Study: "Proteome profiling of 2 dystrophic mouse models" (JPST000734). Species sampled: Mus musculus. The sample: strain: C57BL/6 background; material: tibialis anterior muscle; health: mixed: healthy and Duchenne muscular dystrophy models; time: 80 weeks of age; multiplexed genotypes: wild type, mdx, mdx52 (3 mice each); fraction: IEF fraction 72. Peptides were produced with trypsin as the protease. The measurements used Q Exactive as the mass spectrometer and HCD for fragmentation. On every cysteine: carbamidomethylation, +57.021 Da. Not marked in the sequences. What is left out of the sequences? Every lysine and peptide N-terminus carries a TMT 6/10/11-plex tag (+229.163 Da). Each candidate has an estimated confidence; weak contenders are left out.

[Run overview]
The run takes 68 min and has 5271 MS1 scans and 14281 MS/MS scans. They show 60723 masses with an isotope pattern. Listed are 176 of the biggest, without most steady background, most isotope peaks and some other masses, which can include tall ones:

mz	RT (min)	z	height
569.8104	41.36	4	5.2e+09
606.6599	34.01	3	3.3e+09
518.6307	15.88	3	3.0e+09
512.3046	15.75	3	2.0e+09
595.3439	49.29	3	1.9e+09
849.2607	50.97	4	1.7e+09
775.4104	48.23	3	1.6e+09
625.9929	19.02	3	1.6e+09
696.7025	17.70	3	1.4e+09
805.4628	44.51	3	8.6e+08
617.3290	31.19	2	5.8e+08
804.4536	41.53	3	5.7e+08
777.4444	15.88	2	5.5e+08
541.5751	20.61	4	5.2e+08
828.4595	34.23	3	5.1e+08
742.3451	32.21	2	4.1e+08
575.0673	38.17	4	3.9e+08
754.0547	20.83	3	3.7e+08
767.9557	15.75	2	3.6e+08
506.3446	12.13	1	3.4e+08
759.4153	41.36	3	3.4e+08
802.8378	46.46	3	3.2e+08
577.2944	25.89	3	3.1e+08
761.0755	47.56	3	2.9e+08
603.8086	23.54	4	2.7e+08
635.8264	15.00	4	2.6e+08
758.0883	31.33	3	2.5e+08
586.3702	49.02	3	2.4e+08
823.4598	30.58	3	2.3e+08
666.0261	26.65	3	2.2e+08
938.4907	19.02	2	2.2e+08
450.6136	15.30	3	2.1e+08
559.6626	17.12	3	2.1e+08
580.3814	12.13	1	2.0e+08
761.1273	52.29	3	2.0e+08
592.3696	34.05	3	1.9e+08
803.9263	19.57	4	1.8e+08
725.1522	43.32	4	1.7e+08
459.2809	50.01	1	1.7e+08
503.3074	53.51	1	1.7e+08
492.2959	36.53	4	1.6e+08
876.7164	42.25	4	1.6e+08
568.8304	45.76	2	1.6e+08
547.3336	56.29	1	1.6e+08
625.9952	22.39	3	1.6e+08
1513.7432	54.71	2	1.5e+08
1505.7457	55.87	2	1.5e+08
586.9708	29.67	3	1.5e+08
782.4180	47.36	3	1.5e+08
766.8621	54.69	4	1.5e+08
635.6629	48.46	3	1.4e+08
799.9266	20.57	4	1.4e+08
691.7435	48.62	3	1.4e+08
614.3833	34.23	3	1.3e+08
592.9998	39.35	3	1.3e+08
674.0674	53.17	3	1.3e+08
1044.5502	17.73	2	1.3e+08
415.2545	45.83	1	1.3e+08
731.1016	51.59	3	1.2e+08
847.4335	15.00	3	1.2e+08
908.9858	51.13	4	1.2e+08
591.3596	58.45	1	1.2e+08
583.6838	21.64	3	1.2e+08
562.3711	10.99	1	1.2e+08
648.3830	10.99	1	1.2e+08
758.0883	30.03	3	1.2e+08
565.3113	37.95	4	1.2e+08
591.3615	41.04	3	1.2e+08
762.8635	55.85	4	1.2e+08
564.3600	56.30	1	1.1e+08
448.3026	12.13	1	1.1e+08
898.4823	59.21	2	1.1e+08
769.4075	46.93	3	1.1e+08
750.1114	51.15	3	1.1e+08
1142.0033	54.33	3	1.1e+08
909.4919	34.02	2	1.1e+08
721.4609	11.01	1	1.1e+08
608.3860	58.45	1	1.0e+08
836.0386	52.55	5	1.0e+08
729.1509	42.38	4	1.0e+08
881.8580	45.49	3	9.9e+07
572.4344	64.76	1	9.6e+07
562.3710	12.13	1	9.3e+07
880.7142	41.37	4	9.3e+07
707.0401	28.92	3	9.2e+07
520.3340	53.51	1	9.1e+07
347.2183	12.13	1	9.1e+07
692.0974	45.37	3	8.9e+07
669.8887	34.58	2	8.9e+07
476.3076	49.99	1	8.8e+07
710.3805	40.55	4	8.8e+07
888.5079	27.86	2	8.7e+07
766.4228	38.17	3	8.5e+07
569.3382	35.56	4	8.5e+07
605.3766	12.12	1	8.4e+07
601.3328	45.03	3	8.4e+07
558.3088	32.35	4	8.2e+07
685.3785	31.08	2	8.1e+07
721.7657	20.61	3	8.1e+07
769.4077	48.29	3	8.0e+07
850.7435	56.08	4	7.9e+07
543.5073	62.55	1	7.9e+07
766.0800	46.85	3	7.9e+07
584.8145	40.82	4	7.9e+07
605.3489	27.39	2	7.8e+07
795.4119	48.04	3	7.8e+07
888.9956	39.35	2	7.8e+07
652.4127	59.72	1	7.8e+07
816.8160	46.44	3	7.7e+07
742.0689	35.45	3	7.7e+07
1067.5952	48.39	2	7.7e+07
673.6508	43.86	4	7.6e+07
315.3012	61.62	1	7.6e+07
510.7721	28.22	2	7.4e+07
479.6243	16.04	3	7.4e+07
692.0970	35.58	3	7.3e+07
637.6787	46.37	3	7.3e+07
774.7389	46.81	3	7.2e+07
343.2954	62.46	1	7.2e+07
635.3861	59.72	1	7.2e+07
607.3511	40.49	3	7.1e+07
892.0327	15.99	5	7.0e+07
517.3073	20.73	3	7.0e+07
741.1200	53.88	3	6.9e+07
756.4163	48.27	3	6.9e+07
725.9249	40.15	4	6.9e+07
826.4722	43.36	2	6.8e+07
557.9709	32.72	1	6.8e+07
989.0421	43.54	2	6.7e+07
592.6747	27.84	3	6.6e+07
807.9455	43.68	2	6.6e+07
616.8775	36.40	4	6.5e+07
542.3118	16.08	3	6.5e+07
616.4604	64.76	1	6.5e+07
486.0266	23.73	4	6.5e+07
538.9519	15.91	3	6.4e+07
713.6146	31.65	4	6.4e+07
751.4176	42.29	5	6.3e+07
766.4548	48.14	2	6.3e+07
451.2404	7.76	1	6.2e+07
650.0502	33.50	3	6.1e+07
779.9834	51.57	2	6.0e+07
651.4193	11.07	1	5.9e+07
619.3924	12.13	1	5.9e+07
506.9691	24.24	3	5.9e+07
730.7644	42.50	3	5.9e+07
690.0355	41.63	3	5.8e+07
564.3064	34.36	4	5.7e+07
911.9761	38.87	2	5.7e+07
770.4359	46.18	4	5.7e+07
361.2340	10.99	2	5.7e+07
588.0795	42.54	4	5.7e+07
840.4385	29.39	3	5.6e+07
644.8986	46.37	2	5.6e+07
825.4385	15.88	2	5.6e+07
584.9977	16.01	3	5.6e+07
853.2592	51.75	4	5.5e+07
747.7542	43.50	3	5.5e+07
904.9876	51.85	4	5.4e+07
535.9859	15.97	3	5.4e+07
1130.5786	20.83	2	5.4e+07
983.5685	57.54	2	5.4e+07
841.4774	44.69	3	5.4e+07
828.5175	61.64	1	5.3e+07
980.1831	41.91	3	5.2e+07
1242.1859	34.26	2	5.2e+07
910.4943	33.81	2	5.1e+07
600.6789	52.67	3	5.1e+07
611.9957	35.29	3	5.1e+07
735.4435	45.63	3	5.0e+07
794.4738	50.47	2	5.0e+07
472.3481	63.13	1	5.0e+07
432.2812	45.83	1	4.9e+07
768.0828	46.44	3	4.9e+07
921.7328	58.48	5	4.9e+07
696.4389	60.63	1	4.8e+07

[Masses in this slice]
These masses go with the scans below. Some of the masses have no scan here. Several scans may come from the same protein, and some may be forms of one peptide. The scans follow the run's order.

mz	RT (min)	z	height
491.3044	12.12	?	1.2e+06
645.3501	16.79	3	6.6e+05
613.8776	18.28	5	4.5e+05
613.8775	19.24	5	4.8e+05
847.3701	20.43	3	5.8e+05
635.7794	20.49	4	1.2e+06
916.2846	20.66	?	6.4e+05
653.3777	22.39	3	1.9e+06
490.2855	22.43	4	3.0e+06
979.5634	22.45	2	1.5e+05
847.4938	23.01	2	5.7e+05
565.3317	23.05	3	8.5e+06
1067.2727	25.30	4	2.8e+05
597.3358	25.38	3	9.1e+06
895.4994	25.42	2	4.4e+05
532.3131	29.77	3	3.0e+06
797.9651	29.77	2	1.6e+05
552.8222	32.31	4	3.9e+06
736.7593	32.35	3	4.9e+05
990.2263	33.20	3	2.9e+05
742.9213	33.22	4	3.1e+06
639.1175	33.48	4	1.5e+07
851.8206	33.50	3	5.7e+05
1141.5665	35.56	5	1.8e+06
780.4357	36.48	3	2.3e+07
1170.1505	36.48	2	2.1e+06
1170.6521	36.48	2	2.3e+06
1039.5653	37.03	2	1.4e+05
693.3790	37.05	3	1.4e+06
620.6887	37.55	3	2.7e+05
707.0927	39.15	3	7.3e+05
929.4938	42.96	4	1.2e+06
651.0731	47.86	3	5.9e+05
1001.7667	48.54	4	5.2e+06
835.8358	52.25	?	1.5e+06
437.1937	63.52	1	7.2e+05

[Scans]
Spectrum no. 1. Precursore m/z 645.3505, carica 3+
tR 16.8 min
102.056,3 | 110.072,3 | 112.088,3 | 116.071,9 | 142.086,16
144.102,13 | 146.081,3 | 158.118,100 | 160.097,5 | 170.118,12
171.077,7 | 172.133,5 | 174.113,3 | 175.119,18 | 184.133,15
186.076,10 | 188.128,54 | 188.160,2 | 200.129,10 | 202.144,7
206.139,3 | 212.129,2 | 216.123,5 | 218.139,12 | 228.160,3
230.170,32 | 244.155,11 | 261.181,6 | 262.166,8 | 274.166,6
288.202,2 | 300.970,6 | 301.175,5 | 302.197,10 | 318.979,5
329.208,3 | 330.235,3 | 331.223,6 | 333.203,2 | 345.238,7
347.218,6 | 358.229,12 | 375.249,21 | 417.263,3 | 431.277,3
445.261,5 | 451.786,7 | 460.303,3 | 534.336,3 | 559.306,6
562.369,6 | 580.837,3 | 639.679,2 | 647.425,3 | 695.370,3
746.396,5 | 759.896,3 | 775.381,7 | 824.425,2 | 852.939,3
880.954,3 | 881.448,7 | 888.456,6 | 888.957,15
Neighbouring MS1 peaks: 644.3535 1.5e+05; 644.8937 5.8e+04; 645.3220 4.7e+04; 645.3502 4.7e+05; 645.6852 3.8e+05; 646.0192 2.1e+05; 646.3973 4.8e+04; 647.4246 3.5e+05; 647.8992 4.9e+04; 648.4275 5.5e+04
Interpretation: QSNSEQEKEQLR
Match probability: 0.90
From: Inter-alpha-trypsin inhibitor heavy chain H5 (Itih5, Q8BJD1)
Labelled peaks:
  230.17 whole tag
  175.12 y1
  358.23 b1
  775.38 b5
  451.79 y5^2+
  559.31 b3
  445.26 b2
  759.90 b9^2+
  695.37 b8^2+
  102.06 immonium E
  330.24 a1
  417.26 a2
  112.09 immonium R-17
  639.68 parent-17^3+
  288.20 y2

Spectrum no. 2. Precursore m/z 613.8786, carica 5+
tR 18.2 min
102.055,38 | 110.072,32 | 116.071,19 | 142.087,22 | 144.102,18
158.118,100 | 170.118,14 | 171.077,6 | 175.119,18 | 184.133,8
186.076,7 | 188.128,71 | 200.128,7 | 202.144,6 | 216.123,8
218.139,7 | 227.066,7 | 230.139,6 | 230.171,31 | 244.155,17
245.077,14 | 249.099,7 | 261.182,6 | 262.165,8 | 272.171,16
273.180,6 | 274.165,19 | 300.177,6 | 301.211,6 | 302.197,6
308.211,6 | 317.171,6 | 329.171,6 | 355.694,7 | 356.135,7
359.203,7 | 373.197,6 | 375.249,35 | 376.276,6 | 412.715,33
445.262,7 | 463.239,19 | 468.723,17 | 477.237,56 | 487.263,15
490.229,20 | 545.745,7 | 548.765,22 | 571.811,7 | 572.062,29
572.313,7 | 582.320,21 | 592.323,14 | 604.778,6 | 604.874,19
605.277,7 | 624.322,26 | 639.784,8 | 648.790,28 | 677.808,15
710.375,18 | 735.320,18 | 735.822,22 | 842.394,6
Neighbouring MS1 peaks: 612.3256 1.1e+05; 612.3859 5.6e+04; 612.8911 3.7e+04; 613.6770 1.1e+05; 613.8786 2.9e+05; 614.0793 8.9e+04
Interpretation: AGSAGGECDEDGAAPAGRVEEPEHGASPR
Match probability: 0.75
Could also be: another sequence or form 0.25
From: Uncharacterized protein FAM241A (Fam241a, Q9CZL2), if the peptide is right
Labelled peaks:
  102.06 immonium E
  110.07 immonium H
  230.17 whole tag
  624.32 y6
  490.23 y9^2+
  175.12 y1
  272.17 y2
  487.26 y5
  359.20 y3
  545.75 y10-18^2+
  445.26 b3
  301.21 b1

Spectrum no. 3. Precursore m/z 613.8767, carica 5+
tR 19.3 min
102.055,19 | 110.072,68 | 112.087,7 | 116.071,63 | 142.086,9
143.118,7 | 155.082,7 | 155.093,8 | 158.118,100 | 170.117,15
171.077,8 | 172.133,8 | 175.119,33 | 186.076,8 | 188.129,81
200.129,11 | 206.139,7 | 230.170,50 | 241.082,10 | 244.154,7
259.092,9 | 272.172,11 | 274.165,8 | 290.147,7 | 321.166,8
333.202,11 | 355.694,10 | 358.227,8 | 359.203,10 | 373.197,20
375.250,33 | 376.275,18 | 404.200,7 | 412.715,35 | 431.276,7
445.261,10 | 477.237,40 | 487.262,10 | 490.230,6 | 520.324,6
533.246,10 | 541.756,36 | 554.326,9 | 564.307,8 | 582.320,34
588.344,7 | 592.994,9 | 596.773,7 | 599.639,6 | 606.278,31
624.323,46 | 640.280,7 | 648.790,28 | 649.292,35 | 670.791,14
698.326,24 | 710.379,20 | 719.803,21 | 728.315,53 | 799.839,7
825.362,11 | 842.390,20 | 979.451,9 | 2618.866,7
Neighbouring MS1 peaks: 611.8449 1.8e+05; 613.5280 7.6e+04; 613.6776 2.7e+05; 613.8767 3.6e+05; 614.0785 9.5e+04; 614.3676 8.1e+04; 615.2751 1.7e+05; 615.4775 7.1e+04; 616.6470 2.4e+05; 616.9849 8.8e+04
Interpretation: AGSAGGECDEDGAAPAGRVEEPEHGASPR
Match probability: 0.85
Could also be: another sequence or form 0.15
From: Uncharacterized protein FAM241A (Fam241a, Q9CZL2)
Labelled peaks:
  110.07 immonium H
  230.17 whole tag
  624.32 y6
  175.12 y1
  102.06 immonium E
  272.17 y2
  359.20 y3
  487.26 y5
  445.26 b3
  979.45 y9
  358.23 b2
  112.09 immonium R-17
  490.23 y9^2+

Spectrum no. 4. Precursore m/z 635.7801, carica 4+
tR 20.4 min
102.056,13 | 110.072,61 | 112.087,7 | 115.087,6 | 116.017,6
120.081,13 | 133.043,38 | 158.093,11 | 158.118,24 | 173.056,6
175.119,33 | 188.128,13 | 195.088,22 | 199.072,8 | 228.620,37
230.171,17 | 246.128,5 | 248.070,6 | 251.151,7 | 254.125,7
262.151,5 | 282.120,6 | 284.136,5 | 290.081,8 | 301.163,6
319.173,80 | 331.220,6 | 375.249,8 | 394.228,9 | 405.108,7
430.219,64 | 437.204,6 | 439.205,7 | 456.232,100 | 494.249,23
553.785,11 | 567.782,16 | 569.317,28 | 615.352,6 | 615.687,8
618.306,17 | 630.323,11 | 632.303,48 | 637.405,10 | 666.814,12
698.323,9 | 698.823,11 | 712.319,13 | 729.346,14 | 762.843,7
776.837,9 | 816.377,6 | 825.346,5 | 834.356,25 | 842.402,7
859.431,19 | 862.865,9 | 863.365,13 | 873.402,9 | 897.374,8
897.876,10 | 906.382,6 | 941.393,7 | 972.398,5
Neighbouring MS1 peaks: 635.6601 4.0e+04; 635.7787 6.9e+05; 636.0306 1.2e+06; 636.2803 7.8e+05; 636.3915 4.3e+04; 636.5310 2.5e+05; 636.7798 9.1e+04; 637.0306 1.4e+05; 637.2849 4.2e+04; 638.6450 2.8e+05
Interpretation: TCRPDQFECEDGSCIHGSR
Match probability: 0.99
From: Very low-density lipoprotein receptor (Vldlr, P98156)
Labelled peaks:
  456.23 y4
  319.17 y3
  430.22 b5^2+
  110.07 immonium H
  632.30 b8^2+
  133.04 immonium C(cam)
  228.62 y4^2+
  175.12 y1
  569.32 y5
  834.36 b11^2+
  494.25 b6^2+
  195.09 internal HG
  859.43 b5
  230.17 whole tag
  567.78 b7^2+
  729.35 y6
  120.08 immonium F
  712.32 b9^2+
  863.37 b12^2+ M+1
  102.06 immonium E
  158.09 y1-17
  630.32 b3-17
  897.88 b13-17^2+
  776.84 b10^2+
  862.87 b12^2+
  873.40 y8
  897.37 b13-18^2+
  290.08 internal EC
  439.21 y4-17
  112.09 immonium R-17
  251.15 internal IH
  842.40 b5-17
  405.11 internal CED
  437.20 y8^2+
  331.22 b1
  301.16 y3-18
  816.38 y7
  173.06 internal DG
  906.38 b13^2+
  248.07 internal SC
  282.12 internal HGS
  825.35 b11-18^2+
  262.15 y2

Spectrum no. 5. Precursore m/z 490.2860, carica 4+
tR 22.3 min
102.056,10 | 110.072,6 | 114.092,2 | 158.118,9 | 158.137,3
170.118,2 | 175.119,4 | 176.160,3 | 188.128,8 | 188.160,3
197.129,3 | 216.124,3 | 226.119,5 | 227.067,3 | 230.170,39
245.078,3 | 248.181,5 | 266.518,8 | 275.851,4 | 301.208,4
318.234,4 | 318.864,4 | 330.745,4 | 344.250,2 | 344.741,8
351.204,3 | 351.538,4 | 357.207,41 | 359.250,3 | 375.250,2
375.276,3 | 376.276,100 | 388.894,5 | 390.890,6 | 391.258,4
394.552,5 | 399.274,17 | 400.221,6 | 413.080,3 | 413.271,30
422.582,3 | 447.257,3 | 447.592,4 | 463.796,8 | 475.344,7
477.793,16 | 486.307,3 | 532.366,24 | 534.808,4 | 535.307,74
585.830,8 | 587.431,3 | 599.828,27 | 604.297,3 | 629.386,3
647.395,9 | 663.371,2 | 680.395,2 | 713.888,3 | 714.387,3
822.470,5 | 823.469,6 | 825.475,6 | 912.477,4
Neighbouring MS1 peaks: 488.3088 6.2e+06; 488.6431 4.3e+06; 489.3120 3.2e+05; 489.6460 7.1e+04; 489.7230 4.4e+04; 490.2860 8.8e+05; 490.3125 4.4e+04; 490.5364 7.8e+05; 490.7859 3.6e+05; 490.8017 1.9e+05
Interpretation: KTHEDELDGVK
Match probability: 0.99
From: Cell cycle progression protein 1 (Ccpg1, Q640L3)
Labelled peaks:
  376.28 y1
  535.31 b5^2+
  357.21 b5^3+
  230.17 whole tag
  413.27 b3^2+
  599.83 b6^2+
  532.37 y3
  477.79 b4^2+
  102.06 immonium E
  647.40 y4
  344.74 b2^2+
  475.34 y2
  400.22 b6^3+
  110.07 immonium H
  318.86 b4^3+
  275.85 b3^3+
  714.39 b8^2+ M+1
  359.25 y1-17
  587.43 b1
  245.08 internal ED
  629.39 y4-18
  227.07 internal ED-18
  713.89 b8^2+

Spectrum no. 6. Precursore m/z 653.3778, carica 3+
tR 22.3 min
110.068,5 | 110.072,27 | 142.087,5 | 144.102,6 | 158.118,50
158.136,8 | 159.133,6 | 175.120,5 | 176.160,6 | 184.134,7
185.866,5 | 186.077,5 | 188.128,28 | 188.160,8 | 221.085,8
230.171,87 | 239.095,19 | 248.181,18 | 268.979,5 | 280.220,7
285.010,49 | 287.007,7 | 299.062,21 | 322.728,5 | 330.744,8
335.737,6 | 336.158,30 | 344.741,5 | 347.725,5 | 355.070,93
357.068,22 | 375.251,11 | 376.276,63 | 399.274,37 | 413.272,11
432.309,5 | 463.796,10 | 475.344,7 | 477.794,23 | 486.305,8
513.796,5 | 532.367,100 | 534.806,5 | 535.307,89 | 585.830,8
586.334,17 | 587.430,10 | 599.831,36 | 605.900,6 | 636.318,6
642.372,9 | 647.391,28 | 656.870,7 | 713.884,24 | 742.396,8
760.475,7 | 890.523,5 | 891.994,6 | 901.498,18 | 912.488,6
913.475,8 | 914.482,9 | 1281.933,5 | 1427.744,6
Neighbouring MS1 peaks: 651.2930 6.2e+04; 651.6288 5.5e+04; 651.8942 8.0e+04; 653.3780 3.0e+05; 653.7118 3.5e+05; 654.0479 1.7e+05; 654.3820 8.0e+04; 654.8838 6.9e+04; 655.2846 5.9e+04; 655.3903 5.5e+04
Same neutral mass as scan 5, in a different charge state and at about the same time. The peaks in common include scan 5's b4^2+, b5^2+, b6^2+, b8^2+, y1, y2, y3 and y4.
Interpretation: KTHEDELDGVK
Match probability: 0.99
From: Cell cycle progression protein 1 (Ccpg1, Q640L3)
Labelled peaks:
  532.37 y3
  535.31 b5^2+
  230.17 whole tag
  376.28 y1
  599.83 b6^2+
  647.39 y4
  110.07 immonium H
  713.88 b8^2+
  477.79 b4^2+
  413.27 b3^2+
  587.43 b1
  742.40 b9^2+
  760.48 y5
  475.34 y2
  335.74 b2-18^2+
  344.74 b2^2+

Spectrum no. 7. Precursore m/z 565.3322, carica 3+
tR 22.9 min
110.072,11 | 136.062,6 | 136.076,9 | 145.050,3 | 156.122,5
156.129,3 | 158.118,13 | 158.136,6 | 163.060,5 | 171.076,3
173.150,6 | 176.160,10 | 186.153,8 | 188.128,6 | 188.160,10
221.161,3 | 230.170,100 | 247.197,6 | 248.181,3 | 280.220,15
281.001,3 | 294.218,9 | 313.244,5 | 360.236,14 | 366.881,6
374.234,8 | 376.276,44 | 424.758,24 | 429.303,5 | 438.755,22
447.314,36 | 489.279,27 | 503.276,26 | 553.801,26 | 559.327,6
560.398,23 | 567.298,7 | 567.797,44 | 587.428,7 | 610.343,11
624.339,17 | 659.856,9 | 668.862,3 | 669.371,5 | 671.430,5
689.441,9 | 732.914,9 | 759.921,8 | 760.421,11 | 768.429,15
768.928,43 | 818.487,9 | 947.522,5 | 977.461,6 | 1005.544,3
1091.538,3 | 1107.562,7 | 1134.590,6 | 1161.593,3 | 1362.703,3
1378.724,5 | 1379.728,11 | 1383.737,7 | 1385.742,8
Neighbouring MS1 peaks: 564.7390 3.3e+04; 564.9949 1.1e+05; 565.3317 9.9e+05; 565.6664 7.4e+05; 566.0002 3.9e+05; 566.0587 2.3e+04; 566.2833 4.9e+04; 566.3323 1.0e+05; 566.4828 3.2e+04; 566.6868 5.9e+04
Interpretation: KCEEELAK
Match probability: 0.99
From: Kinesin-1 heavy chain (Kif5b, Q61768)
Labelled peaks:
  230.17 whole tag
  567.80 b5^2+
  376.28 y1
  447.31 y2
  503.28 b4^2+
  560.40 y3
  438.76 b3^2+
  624.34 b6^2+
  294.22 b1^2+
  659.86 b7^2+
  818.49 y5
  689.44 y4
  374.23 b2^2+
  1107.56 y7
  587.43 b1
  1134.59 b5
  559.33 parent-18^3+
  429.30 y2-18
  671.43 y4-18
  947.52 y6
  1005.54 b4

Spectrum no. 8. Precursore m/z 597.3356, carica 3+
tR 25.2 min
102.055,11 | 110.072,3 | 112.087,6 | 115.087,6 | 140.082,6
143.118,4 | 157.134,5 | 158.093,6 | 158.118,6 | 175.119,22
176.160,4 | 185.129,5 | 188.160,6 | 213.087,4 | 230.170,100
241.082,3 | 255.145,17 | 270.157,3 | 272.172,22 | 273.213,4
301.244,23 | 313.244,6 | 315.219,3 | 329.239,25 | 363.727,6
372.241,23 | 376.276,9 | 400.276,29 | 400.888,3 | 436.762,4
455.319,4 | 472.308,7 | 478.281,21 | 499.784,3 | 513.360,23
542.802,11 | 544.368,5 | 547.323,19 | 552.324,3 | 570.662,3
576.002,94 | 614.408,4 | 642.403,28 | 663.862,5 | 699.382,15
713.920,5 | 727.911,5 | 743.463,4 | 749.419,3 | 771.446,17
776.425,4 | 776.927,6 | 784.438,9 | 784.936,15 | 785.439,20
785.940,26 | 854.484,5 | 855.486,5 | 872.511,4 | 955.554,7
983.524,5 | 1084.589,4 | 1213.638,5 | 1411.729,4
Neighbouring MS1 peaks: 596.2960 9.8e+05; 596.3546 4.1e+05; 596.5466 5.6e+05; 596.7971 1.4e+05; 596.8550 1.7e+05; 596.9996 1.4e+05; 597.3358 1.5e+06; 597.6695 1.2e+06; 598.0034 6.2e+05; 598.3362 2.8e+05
Interpretation: VALEEM[Oxidation]ENKPR
Match probability: 0.99
From: E3 ubiquitin-protein ligase UBR4 (Ubr4, A2AN08)
Labelled peaks:
  230.17 whole tag
  576.00 parent-64^3+
  400.28 b2
  642.40 b4
  329.24 b1
  301.24 a1
  513.36 b3
  372.24 y4^2+
  175.12 y1
  272.17 y2
  771.45 b5
  255.15 y2-17
  102.06 immonium E
  955.55 y6-64
  158.09 y1-17
  363.73 y4-17^2+
  112.09 immonium R-17
  1213.64 y8-64
  855.49 y5-17
  854.48 b6-64
  983.52 b7-64
  614.41 a4
  1084.59 y7-64
  436.76 y5^2+
  872.51 y5
  315.22 y3^2+

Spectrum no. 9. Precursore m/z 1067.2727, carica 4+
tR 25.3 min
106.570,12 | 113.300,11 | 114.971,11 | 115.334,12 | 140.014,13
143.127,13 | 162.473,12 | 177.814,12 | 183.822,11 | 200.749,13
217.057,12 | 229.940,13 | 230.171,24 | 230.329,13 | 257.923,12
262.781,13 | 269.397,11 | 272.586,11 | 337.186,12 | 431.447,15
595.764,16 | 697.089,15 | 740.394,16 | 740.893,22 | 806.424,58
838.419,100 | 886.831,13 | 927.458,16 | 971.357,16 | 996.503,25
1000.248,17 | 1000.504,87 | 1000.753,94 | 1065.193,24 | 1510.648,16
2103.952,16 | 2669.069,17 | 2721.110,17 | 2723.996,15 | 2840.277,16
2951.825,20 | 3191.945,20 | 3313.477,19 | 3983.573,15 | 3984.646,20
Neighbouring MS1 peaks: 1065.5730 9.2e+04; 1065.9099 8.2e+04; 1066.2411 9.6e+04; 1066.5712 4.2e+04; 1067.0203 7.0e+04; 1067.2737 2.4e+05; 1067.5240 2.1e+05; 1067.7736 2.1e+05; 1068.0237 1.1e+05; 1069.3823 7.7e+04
Interpretation: unknown

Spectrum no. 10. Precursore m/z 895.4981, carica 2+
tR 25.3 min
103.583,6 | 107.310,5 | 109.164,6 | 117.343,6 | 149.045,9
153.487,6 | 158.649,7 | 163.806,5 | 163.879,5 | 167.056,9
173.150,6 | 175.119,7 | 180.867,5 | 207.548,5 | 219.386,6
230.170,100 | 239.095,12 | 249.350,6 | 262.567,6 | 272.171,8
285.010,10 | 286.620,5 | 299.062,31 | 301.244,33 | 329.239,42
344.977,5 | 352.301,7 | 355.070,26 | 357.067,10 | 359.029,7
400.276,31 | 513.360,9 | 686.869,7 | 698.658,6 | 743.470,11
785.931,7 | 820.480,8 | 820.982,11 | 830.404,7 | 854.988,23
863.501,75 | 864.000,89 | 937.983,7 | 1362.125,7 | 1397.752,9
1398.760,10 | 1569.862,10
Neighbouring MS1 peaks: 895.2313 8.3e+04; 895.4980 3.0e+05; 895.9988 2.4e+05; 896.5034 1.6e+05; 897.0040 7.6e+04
Same neutral mass as scan 8, in a different charge state and at about the same time. The peaks in common include that scan's b1, b2, b3, y1 and y2.
Interpretation: VALEEM[Oxidation]ENKPR
Match probability: 0.99
From: E3 ubiquitin-protein ligase UBR4 (Ubr4, A2AN08)
Labelled peaks:
  230.17 whole tag
  864.00 parent-64^2+ M+1
  863.50 parent-64^2+
  329.24 b1
  301.24 a1
  400.28 b2
  743.47 y4
  1398.76 y10-64 M+1
  1397.75 y10-64
  513.36 b3
  272.17 y2
  175.12 y1

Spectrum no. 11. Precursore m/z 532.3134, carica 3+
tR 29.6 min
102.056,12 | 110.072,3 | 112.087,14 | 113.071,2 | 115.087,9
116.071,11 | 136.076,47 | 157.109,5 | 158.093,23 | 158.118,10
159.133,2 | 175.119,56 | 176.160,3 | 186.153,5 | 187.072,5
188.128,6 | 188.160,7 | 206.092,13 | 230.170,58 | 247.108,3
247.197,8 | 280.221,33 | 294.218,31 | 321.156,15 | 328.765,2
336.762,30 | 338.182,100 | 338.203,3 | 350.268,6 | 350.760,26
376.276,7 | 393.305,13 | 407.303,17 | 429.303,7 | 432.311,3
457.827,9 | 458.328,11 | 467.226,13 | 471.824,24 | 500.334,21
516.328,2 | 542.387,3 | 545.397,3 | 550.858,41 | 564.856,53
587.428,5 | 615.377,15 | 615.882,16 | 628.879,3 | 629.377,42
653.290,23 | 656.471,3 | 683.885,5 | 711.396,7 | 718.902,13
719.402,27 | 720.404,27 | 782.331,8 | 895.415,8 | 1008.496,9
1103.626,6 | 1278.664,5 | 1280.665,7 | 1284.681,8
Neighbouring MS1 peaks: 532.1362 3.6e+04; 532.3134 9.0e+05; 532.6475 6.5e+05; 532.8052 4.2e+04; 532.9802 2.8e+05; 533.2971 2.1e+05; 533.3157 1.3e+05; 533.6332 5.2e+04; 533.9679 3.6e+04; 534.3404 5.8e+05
Interpretation: KLLEGEEYR
Match probability: 0.99
Labelled peaks:
  338.18 y2
  230.17 whole tag
  175.12 y1
  564.86 b6^2+
  136.08 immonium Y
  629.38 b7^2+
  294.22 b1^2+
  350.76 b2^2+
  471.82 b4^2+
  158.09 y1-17
  653.29 y5
  500.33 b5^2+
  407.30 b3^2+
  321.16 y2-17
  112.09 immonium R-17
  467.23 y3
  102.06 immonium E
  1008.50 y8
  782.33 y6
  895.42 y7
  187.07 internal EG
  587.43 b1
  157.11 y1-18

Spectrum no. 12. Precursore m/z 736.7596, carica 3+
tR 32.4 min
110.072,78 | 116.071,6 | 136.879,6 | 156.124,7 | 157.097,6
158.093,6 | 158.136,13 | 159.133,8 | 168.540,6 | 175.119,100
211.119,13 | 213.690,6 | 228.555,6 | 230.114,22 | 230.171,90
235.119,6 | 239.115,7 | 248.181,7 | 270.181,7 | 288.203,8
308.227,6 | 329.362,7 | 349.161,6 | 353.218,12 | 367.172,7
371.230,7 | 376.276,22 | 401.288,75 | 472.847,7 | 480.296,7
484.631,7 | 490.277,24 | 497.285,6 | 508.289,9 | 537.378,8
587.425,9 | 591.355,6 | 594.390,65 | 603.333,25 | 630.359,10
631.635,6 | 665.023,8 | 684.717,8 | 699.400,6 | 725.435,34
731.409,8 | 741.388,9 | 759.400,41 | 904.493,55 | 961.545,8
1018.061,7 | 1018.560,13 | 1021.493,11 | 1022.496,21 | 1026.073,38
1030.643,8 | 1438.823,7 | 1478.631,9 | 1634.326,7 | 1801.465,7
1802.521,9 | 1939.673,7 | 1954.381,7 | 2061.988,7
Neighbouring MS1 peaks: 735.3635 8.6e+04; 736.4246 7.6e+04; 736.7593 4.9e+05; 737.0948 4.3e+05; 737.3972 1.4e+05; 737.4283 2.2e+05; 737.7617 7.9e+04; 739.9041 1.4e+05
Interpretation: KKQDFDENDILR
Match probability: 0.99
From: Eukaryotic translation initiation factor 5B (Eif5b, Q05D44)
Labelled peaks:
  175.12 y1
  230.17 whole tag
  401.29 y3
  594.39 b4^2+
  904.49 b9^2+
  759.40 y6
  725.44 b6^2+
  1021.49 y8
  630.36 y5
  741.39 y6-18
  587.43 b1
  288.20 y2
  472.85 b2^2+
  158.09 y1-17

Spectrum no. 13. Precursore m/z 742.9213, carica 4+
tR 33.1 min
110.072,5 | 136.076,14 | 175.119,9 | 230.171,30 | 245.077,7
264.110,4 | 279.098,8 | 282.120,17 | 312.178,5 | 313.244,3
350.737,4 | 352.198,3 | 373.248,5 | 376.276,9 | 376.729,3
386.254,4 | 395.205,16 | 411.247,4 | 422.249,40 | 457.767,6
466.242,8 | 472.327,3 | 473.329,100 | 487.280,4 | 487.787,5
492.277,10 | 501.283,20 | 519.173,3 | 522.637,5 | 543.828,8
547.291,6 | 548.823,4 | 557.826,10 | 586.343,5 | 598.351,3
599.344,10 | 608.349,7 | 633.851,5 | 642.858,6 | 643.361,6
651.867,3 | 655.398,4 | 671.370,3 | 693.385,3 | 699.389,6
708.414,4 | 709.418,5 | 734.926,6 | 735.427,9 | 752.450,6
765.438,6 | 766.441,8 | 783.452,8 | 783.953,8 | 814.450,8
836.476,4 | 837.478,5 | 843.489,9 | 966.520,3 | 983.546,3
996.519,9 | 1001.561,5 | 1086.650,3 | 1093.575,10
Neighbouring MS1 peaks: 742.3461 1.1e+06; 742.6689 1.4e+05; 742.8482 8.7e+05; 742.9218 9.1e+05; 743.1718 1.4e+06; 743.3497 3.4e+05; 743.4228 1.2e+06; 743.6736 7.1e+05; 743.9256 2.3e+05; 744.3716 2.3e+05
Interpretation: RQTLDASLTSTPPAEKPEDPK
Match probability: 0.99
From: Mitochondrial potassium channel ATP-binding subunit (Abcb8, Q9CXJ4)
Labelled peaks:
  473.33 y2
  422.25 b5^2+
  230.17 whole tag
  501.28 b7^2+
  599.34 b9-18^2+
  557.83 b8^2+
  492.28 b7-18^2+
  376.28 y1
  735.43 y9^2+ M+1
  843.49 b5
  783.95 y10^2+ M+1
  814.45 y5
  783.45 y10^2+
  608.35 b9^2+
  245.08 internal ED
  752.45 internal PPAEK
  643.36 b10-18^2+ M+1
  642.86 b10-18^2+
  734.93 y9^2+
  699.39 y4-18
  457.77 b6^2+
  522.64 y10^3+
  1001.56 b7
  655.40 internal PAEK
  548.82 b8-18^2+
  693.39 b11-18^2+
  651.87 b10^2+
  983.55 b7-18
  598.35 b3-17

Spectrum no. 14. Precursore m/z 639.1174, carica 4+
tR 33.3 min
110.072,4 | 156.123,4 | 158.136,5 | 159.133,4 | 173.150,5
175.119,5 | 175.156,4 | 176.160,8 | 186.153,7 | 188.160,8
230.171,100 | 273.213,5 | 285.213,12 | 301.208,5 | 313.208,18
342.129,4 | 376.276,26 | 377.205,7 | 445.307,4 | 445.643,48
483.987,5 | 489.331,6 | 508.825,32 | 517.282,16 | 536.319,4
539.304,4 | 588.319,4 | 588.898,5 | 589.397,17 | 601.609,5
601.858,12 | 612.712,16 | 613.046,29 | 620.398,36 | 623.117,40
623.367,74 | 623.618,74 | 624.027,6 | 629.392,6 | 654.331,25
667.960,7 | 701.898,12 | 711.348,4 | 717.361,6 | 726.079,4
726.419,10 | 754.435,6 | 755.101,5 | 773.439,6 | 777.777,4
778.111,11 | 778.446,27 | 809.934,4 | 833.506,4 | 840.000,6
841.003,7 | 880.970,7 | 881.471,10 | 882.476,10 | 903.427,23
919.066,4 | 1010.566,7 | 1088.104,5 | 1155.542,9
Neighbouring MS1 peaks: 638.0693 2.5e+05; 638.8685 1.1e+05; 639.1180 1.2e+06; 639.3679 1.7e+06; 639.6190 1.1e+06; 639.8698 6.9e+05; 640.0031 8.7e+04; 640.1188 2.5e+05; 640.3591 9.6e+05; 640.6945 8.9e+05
Interpretation: M[Oxidation]PEDGLSEDKKPFK
Match probability: 0.99
From: Caldesmon 1 (Cald1, E9QA15)
Labelled peaks:
  230.17 whole tag
  623.62 parent-64^4+ M+2
  623.37 parent-64^4+ M+1
  445.64 y5^3+
  623.12 parent-64^4+
  620.40 y3
  613.05 y10^3+ M+1
  376.28 y1
  654.33 b4-64
  612.71 y10^3+
  726.42 y13^3+
  1155.54 b9-64
  667.96 y5^2+
  377.21 b1
  489.33 y4^2+
  483.99 y6^3+
  711.35 b5-64
  833.51 y8^2+
  539.30 b3-64

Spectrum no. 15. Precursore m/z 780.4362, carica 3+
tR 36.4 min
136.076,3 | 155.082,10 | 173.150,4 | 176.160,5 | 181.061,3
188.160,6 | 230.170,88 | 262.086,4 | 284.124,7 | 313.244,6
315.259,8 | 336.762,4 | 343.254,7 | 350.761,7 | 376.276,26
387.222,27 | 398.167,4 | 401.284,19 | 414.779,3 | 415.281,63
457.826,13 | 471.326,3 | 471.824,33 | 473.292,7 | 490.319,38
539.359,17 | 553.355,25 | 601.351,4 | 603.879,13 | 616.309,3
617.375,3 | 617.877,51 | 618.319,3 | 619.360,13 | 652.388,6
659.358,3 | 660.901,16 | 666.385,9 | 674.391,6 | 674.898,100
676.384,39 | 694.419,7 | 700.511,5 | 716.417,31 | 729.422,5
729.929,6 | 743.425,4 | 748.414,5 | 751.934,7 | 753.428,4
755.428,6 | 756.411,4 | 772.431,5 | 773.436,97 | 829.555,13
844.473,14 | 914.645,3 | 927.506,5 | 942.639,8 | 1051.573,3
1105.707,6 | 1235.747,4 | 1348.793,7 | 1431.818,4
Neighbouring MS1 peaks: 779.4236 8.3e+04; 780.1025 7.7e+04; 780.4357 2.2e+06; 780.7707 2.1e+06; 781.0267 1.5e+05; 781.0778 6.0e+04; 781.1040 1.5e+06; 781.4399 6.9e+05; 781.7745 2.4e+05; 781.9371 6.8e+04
Interpretation: LKEIYENM[Oxidation]APGENK
Match probability: 0.99
From: 26S proteasome non-ATPase regulatory subunit 2 (Psmd2, Q8VDM4)
Labelled peaks:
  674.90 b7^2+
  773.44 y5
  230.17 whole tag
  415.28 b3^2+
  617.88 b6^2+
  676.38 y4
  490.32 y2
  471.82 b4^2+
  387.22 y5^2+
  376.28 y1
  553.36 b5^2+
  844.47 y6
  619.36 y3
  829.56 b3
  155.08 internal PG
  666.39 b7-17^2+
  942.64 b4
  315.26 a1
  284.12 internal PGE
  343.25 b1
  473.29 y2-17
  350.76 b2^2+
  1348.79 b7
  1105.71 b5
  755.43 y5-18
  748.41 b8^2+
  700.51 b2
  927.51 y7-64
  1431.82 b8-64
  601.35 y3-18
  756.41 y5-17
  262.09 internal NM[Oxidation]
  398.17 internal PGEN
  136.08 immonium Y
  914.65 a4
  659.36 y4-17

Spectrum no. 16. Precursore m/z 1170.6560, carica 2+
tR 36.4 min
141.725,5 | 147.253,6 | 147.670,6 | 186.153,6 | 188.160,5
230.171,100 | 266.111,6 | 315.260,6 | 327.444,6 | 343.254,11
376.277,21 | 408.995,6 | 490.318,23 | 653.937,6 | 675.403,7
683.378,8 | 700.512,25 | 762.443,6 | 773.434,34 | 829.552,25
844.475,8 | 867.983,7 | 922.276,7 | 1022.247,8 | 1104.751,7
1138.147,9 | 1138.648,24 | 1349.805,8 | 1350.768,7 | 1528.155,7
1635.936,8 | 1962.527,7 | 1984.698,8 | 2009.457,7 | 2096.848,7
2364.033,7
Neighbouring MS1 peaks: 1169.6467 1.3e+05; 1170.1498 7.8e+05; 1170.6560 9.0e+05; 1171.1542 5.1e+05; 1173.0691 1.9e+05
Interpretation: LKEIYENM[Oxidation]APGENK with an M+1 precursor
Match probability: 0.95
From: 26S proteasome non-ATPase regulatory subunit 2 (Psmd2, Q8VDM4)
Labelled peaks:
  230.17 whole tag
  773.43 y5
  700.51 b2
  829.55 b3
  1138.65 parent-64^2+ M+1
  490.32 y2
  376.28 y1
  343.25 b1
  1138.15 parent-64^2+
  844.48 y6
  315.26 a1

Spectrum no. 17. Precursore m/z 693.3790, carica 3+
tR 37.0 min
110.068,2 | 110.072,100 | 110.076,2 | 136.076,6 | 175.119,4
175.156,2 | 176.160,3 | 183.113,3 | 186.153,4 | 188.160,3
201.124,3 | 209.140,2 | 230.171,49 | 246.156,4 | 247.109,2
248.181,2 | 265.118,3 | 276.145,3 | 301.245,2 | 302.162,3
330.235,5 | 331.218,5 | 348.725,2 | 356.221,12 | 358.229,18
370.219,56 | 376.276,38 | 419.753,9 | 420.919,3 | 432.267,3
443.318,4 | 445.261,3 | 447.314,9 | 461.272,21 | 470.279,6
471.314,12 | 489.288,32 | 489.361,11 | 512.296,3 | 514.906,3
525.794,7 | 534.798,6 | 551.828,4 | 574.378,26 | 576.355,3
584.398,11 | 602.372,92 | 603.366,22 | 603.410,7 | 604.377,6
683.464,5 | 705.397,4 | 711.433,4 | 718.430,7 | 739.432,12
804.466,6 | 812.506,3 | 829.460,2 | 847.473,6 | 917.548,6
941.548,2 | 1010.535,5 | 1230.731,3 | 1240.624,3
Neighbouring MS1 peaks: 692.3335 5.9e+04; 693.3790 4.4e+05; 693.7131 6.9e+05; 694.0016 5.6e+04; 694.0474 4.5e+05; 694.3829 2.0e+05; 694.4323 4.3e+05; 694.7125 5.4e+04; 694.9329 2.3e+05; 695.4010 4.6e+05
Interpretation: TTGLHVTEYEDNLK
Match probability: 0.99
From: Electron transfer flavoprotein-ubiquinone oxidoreductase, mitochondrial (Etfdh, Q921G7)
Labelled peaks:
  110.07 immonium H
  602.37 b4
  370.22 b5^2+
  230.17 whole tag
  376.28 y1
  489.29 b3
  574.38 a4
  461.27 b7-18^2+
  739.43 b5
  489.36 y2
  419.75 b6^2+
  525.79 b8-18^2+
  718.43 y4
  603.41 y3
  470.28 b7^2+
  136.08 immonium Y
  847.47 y5
  534.80 b8^2+
  331.22 b1
  1010.54 y6
  711.43 a5
  183.11 internal VT-18
  1240.62 y8
  432.27 b2
  201.12 internal VT
  829.46 y5-18

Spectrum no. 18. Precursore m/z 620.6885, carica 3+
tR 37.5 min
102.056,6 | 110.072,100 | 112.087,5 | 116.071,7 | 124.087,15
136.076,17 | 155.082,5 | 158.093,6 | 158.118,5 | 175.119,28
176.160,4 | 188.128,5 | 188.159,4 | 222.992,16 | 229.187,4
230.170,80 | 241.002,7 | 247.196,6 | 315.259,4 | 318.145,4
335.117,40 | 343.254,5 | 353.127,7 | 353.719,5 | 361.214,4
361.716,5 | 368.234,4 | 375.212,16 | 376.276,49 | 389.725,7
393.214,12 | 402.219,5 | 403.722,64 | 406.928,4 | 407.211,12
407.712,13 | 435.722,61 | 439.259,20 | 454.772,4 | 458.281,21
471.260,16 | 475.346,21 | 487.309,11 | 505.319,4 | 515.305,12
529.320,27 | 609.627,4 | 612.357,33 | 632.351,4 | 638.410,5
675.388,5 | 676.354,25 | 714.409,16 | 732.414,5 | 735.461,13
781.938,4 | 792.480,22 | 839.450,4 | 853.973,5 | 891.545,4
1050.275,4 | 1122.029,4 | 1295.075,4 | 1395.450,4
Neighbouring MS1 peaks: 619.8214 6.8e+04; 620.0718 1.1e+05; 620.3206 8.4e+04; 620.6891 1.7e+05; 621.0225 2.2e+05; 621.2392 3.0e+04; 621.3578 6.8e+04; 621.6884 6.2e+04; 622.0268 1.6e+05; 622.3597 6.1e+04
Interpretation: IDAM[Oxidation]HGVVGPYVK
Match probability: 0.99
From: Phosphoglucomutase-1 (Pgm1, Q9D0F9)
Labelled peaks:
  110.07 immonium H
  230.17 whole tag
  435.72 b6^2+
  376.28 y1
  612.36 b4-64
  529.32 b3
  676.35 b4
  792.48 y5
  458.28 b2
  475.35 y2
  136.08 immonium Y
  735.46 y4
  407.21 b5^2+
  343.25 b1
  638.41 y3
  155.08 internal GP
  318.15 internal GPY
  368.23 y4^2+
  315.26 a1
  891.55 y6

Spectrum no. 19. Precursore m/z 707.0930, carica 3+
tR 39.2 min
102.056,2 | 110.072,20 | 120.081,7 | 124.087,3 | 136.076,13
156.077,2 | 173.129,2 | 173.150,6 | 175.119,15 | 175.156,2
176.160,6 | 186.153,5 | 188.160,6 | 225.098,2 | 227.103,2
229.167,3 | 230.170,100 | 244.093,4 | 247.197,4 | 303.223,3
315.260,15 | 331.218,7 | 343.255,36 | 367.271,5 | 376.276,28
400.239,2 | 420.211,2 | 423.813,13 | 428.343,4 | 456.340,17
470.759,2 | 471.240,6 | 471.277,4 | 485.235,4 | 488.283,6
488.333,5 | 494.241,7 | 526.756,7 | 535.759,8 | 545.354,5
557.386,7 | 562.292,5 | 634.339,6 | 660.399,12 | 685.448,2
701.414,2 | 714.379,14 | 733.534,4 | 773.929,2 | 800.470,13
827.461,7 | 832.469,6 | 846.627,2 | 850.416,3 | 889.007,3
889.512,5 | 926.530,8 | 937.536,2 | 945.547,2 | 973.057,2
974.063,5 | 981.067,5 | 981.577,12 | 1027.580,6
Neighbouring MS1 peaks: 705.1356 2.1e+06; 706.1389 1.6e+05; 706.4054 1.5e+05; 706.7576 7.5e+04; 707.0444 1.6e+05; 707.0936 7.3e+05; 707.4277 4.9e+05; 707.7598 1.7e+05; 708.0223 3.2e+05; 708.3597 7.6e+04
Interpretation: LITQDTENELKK
Match probability: 0.99
From: Signal transducer and activator of transcription 5A (Stat5a, P42230) (or a close relative)
Labelled peaks:
  230.17 whole tag
  343.26 b1
  376.28 y1
  456.34 b2
  315.26 a1
  423.81 y3^2+
  800.47 b5
  660.40 y7^2+
  557.39 b3
  832.47 y10^2+
  488.33 y4^2+
  545.35 y5^2+
  889.51 y11^2+ M+1
  367.27 y2^2+
  428.34 a2
  733.53 y2
  889.01 y11^2+
  102.06 immonium E
  701.41 parent-17^3+
  685.45 b4
  846.63 y3

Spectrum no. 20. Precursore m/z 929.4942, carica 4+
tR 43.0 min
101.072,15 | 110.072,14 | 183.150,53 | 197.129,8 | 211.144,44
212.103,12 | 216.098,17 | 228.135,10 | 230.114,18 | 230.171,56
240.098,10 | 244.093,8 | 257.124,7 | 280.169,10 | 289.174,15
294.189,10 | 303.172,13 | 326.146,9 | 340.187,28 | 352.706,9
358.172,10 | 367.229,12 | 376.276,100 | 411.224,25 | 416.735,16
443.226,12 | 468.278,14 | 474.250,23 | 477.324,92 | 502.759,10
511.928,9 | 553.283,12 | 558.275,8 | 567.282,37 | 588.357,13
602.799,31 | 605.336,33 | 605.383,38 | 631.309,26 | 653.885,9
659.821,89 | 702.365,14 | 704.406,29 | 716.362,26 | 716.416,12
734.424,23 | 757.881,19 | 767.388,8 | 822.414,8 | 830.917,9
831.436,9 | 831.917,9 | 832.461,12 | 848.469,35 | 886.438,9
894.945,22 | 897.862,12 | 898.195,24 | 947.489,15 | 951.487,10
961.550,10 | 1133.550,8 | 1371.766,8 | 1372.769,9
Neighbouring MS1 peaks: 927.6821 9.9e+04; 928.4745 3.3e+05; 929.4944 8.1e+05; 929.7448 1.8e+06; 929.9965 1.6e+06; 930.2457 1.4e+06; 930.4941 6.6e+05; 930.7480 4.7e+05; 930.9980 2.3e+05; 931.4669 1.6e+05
Interpretation: HTHVQDGEAGGITQQIGATNVPLEAINEQTK
Match probability: 0.99
From: Eukaryotic translation initiation factor 5B (Eif5b, Q05D44)
Labelled peaks:
  376.28 y1
  477.32 y2
  659.82 b11^2+
  230.17 whole tag
  183.15 internal PL-28
  211.14 internal PL
  605.38 y3
  567.28 b8^2+
  848.47 y5
  605.34 b3
  602.80 b9^2+
  704.41 b4
  340.19 internal PLE
  716.36 b12^2+
  631.31 b10^2+
  411.22 internal PLEA
  474.25 b6^2+
  734.42 y4
  894.95 b15^2+
  757.88 b13-18^2+
  230.11 internal TQ
  216.10 internal TN
  416.74 b5^2+
  947.49 b6
  101.07 immonium Q
  110.07 immonium H
  468.28 b2
  303.17 b3^2+
  588.36 y3-17
  212.10 internal TQ-18
  716.42 y4-18
  832.46 b5
  367.23 b1
  502.76 b7^2+
  961.55 y6
  228.14 internal VQ
  358.17 internal TQQ
  951.49 b16^2+
  294.19 y3-18^2+
  1372.77 y10 M+1
  352.71 b4^2+
  831.44 y5-17
  886.44 b15-17^2+
  830.92 b14^2+
  1371.77 y10
  1133.55 b8
  244.09 internal QD
  197.13 internal VP
  558.28 b8-18^2+
  257.12 internal QQ

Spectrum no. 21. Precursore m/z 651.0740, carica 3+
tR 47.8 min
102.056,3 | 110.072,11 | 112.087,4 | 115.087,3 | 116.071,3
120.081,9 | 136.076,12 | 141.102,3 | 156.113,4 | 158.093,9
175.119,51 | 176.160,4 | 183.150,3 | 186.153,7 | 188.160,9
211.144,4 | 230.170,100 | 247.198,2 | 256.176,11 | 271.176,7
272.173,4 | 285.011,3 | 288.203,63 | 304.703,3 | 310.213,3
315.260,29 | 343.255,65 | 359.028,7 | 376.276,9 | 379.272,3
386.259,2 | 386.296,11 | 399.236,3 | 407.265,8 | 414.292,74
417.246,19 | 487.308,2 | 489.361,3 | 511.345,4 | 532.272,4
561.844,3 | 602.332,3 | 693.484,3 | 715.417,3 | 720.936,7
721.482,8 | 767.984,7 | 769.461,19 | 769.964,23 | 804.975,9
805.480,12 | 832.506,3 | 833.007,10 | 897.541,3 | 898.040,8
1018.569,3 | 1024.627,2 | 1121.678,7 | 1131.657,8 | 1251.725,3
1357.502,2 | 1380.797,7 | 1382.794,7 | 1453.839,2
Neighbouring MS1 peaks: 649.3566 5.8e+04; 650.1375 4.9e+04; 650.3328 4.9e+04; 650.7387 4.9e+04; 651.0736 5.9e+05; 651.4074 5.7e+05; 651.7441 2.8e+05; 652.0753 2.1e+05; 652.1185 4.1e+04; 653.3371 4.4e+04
Interpretation: LAPPLVIKEDEIR
Match probability: 0.99
From: Ornithine aminotransferase, mitochondrial (Oat, P29758)
Labelled peaks:
  230.17 whole tag
  414.29 b2
  343.26 b1
  288.20 y2
  175.12 y1
  315.26 a1
  769.96 y11^2+ M+1
  769.46 y11^2+
  417.25 y3
  805.48 y12^2+ M+1
  386.30 a2
  804.98 y12^2+
  158.09 y1-17
  1131.66 y7
  721.48 b5
  407.27 internal PPLV
  720.94 y10^2+
  271.18 y2-17
  767.98 b10^2+
  511.35 b3
  532.27 y4
  112.09 immonium R-17
  211.14 internal PL
  715.42 internal IKED
  183.15 internal PL-28
  102.06 immonium E
  1018.57 y6
  832.51 b11^2+
  310.21 internal PLV
  693.48 a5
  602.33 internal KED
  399.24 y3-18
  487.31 internal KE

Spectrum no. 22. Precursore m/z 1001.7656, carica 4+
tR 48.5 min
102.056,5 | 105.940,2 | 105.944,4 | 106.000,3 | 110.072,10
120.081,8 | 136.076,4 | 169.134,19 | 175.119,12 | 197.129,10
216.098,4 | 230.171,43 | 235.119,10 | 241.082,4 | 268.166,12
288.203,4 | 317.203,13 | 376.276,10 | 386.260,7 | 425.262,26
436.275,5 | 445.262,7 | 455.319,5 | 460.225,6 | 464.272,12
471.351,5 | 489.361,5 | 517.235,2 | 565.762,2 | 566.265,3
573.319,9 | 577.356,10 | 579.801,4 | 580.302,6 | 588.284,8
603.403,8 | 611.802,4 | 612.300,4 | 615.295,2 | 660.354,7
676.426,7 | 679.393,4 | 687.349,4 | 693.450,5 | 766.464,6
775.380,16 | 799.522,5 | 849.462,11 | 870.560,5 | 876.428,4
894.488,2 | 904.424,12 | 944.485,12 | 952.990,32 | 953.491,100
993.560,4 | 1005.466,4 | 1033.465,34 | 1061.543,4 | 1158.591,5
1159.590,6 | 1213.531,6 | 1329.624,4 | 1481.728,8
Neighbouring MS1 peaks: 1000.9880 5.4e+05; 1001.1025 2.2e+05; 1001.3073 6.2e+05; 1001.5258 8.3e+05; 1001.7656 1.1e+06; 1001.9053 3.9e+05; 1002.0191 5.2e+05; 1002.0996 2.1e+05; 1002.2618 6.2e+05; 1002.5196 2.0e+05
Interpretation: SQQSDEEPVAASQLLKPHTTSSPPDM[Oxidation]SPFFLR with an M+2 precursor
Match probability: 0.75
Could also be: SQQSDEEPVAASQLLKPHTTSSP[Oxidation]PDMSPFFLR with an M+2 precursor 0.05; SQQSDEEPVAASQLLKPHTTSSPP[Oxidation]DMSPFFLR with an M+2 precursor 0.05; another sequence or form 0.15
The peaks do not settle the modification site.
From: E3 ubiquitin-protein ligase UBR4 (Ubr4, A2AN08)
Labelled peaks (first sequence):
  230.17 whole tag
  1033.47 b7
  775.38 b5
  317.20 b1
  268.17 internal PVA
  175.12 y1
  904.42 b6
  849.46 y7-64
  110.07 immonium H
  573.32 b3
  120.08 immonium F
  445.26 b2
  660.35 b4
  1159.59 y10-64 M+1
  580.30 y10-64^2+ M+1
  102.06 immonium E
  1158.59 y10-64
  612.30 y10^2+ M+1
  288.20 y2
  679.39 y5
  1061.54 y9-64
  1005.47 a7
  579.80 y10-64^2+
  876.43 a6
  611.80 y10^2+

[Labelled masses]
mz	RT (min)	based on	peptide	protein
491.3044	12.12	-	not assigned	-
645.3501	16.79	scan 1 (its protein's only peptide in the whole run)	QSNSEQEKEQLR	Itih5 (rests on one peptide)
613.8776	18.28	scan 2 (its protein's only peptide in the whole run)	AGSAGGECDEDGAAPAGRVEEPEHGASPR (uncertain)	Fam241a, if the peptide is right (rests on one peptide)
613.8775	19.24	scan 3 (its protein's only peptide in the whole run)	AGSAGGECDEDGAAPAGRVEEPEHGASPR	Fam241a (rests on one peptide)
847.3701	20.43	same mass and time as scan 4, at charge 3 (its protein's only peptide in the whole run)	TCRPDQFECEDGSCIHGSR	Vldlr (rests on one peptide)
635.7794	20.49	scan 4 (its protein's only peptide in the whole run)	TCRPDQFECEDGSCIHGSR	Vldlr (rests on one peptide)
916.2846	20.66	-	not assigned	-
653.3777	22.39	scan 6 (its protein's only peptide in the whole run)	KTHEDELDGVK	Ccpg1 (rests on one peptide)
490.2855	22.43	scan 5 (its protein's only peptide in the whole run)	KTHEDELDGVK	Ccpg1 (rests on one peptide)
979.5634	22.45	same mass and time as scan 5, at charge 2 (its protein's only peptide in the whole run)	KTHEDELDGVK	Ccpg1 (rests on one peptide)
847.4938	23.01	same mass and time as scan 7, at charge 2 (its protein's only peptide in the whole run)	KCEEELAK	Kif5b (rests on one peptide)
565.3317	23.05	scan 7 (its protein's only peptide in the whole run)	KCEEELAK	Kif5b (rests on one peptide)
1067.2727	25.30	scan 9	not assigned	-
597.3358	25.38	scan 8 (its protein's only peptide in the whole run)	VALEEM[Oxidation]ENKPR	Ubr4 (rests on one peptide)
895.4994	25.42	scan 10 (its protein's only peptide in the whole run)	VALEEM[Oxidation]ENKPR	Ubr4 (rests on one peptide)
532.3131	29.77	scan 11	KLLEGEEYR	-
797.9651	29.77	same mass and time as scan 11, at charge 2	KLLEGEEYR	-
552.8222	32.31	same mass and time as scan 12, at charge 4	KKQDFDENDILR	Eif5b
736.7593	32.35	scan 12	KKQDFDENDILR	Eif5b
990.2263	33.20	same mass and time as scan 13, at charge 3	RQTLDASLTSTPPAEKPEDPK	Abcb8
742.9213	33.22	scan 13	RQTLDASLTSTPPAEKPEDPK	Abcb8
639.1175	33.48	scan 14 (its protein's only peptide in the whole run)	M[Oxidation]PEDGLSEDKKPFK	Cald1 (rests on one peptide)
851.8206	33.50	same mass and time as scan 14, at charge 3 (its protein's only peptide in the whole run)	M[Oxidation]PEDGLSEDKKPFK	Cald1 (rests on one peptide)
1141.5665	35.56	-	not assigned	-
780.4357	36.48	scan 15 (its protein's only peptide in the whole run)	LKEIYENM[Oxidation]APGENK	Psmd2 (rests on one peptide)
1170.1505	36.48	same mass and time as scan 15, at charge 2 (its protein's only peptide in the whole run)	LKEIYENM[Oxidation]APGENK	Psmd2 (rests on one peptide)
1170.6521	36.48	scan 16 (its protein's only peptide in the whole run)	LKEIYENM[Oxidation]APGENK with an M+1 precursor	Psmd2 (rests on one peptide)
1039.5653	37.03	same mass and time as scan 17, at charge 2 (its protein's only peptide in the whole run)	TTGLHVTEYEDNLK	Etfdh (rests on one peptide)
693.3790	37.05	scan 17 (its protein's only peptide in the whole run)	TTGLHVTEYEDNLK	Etfdh (rests on one peptide)
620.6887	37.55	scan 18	IDAM[Oxidation]HGVVGPYVK	Pgm1
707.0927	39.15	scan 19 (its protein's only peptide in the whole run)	LITQDTENELKK	Stat5a (or a close relative) (rests on one peptide)
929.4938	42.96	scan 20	HTHVQDGEAGGITQQIGATNVPLEAINEQTK	Eif5b
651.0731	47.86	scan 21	LAPPLVIKEDEIR	Oat
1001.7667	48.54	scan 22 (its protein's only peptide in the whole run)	SQQSDEEPVAASQLLKPHTTSSPPDM[Oxidation]SPFFLR with an M+2 precursor (site uncertain)	Ubr4 (rests on one peptide)
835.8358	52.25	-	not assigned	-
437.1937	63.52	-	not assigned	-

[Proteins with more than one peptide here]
- Scans 8, 10 and 22: 2 peptides of E3 ubiquitin-protein ligase UBR4 (Ubr4, A2AN08). These scans cover residues 3108-3139 and 4859-4869 of its 5180 residues.
- Scans 12 and 20: 2 peptides of Eukaryotic translation initiation factor 5B (Eif5b, Q05D44). These scans cover residues 49-60 and 649-679 of its 1216 residues.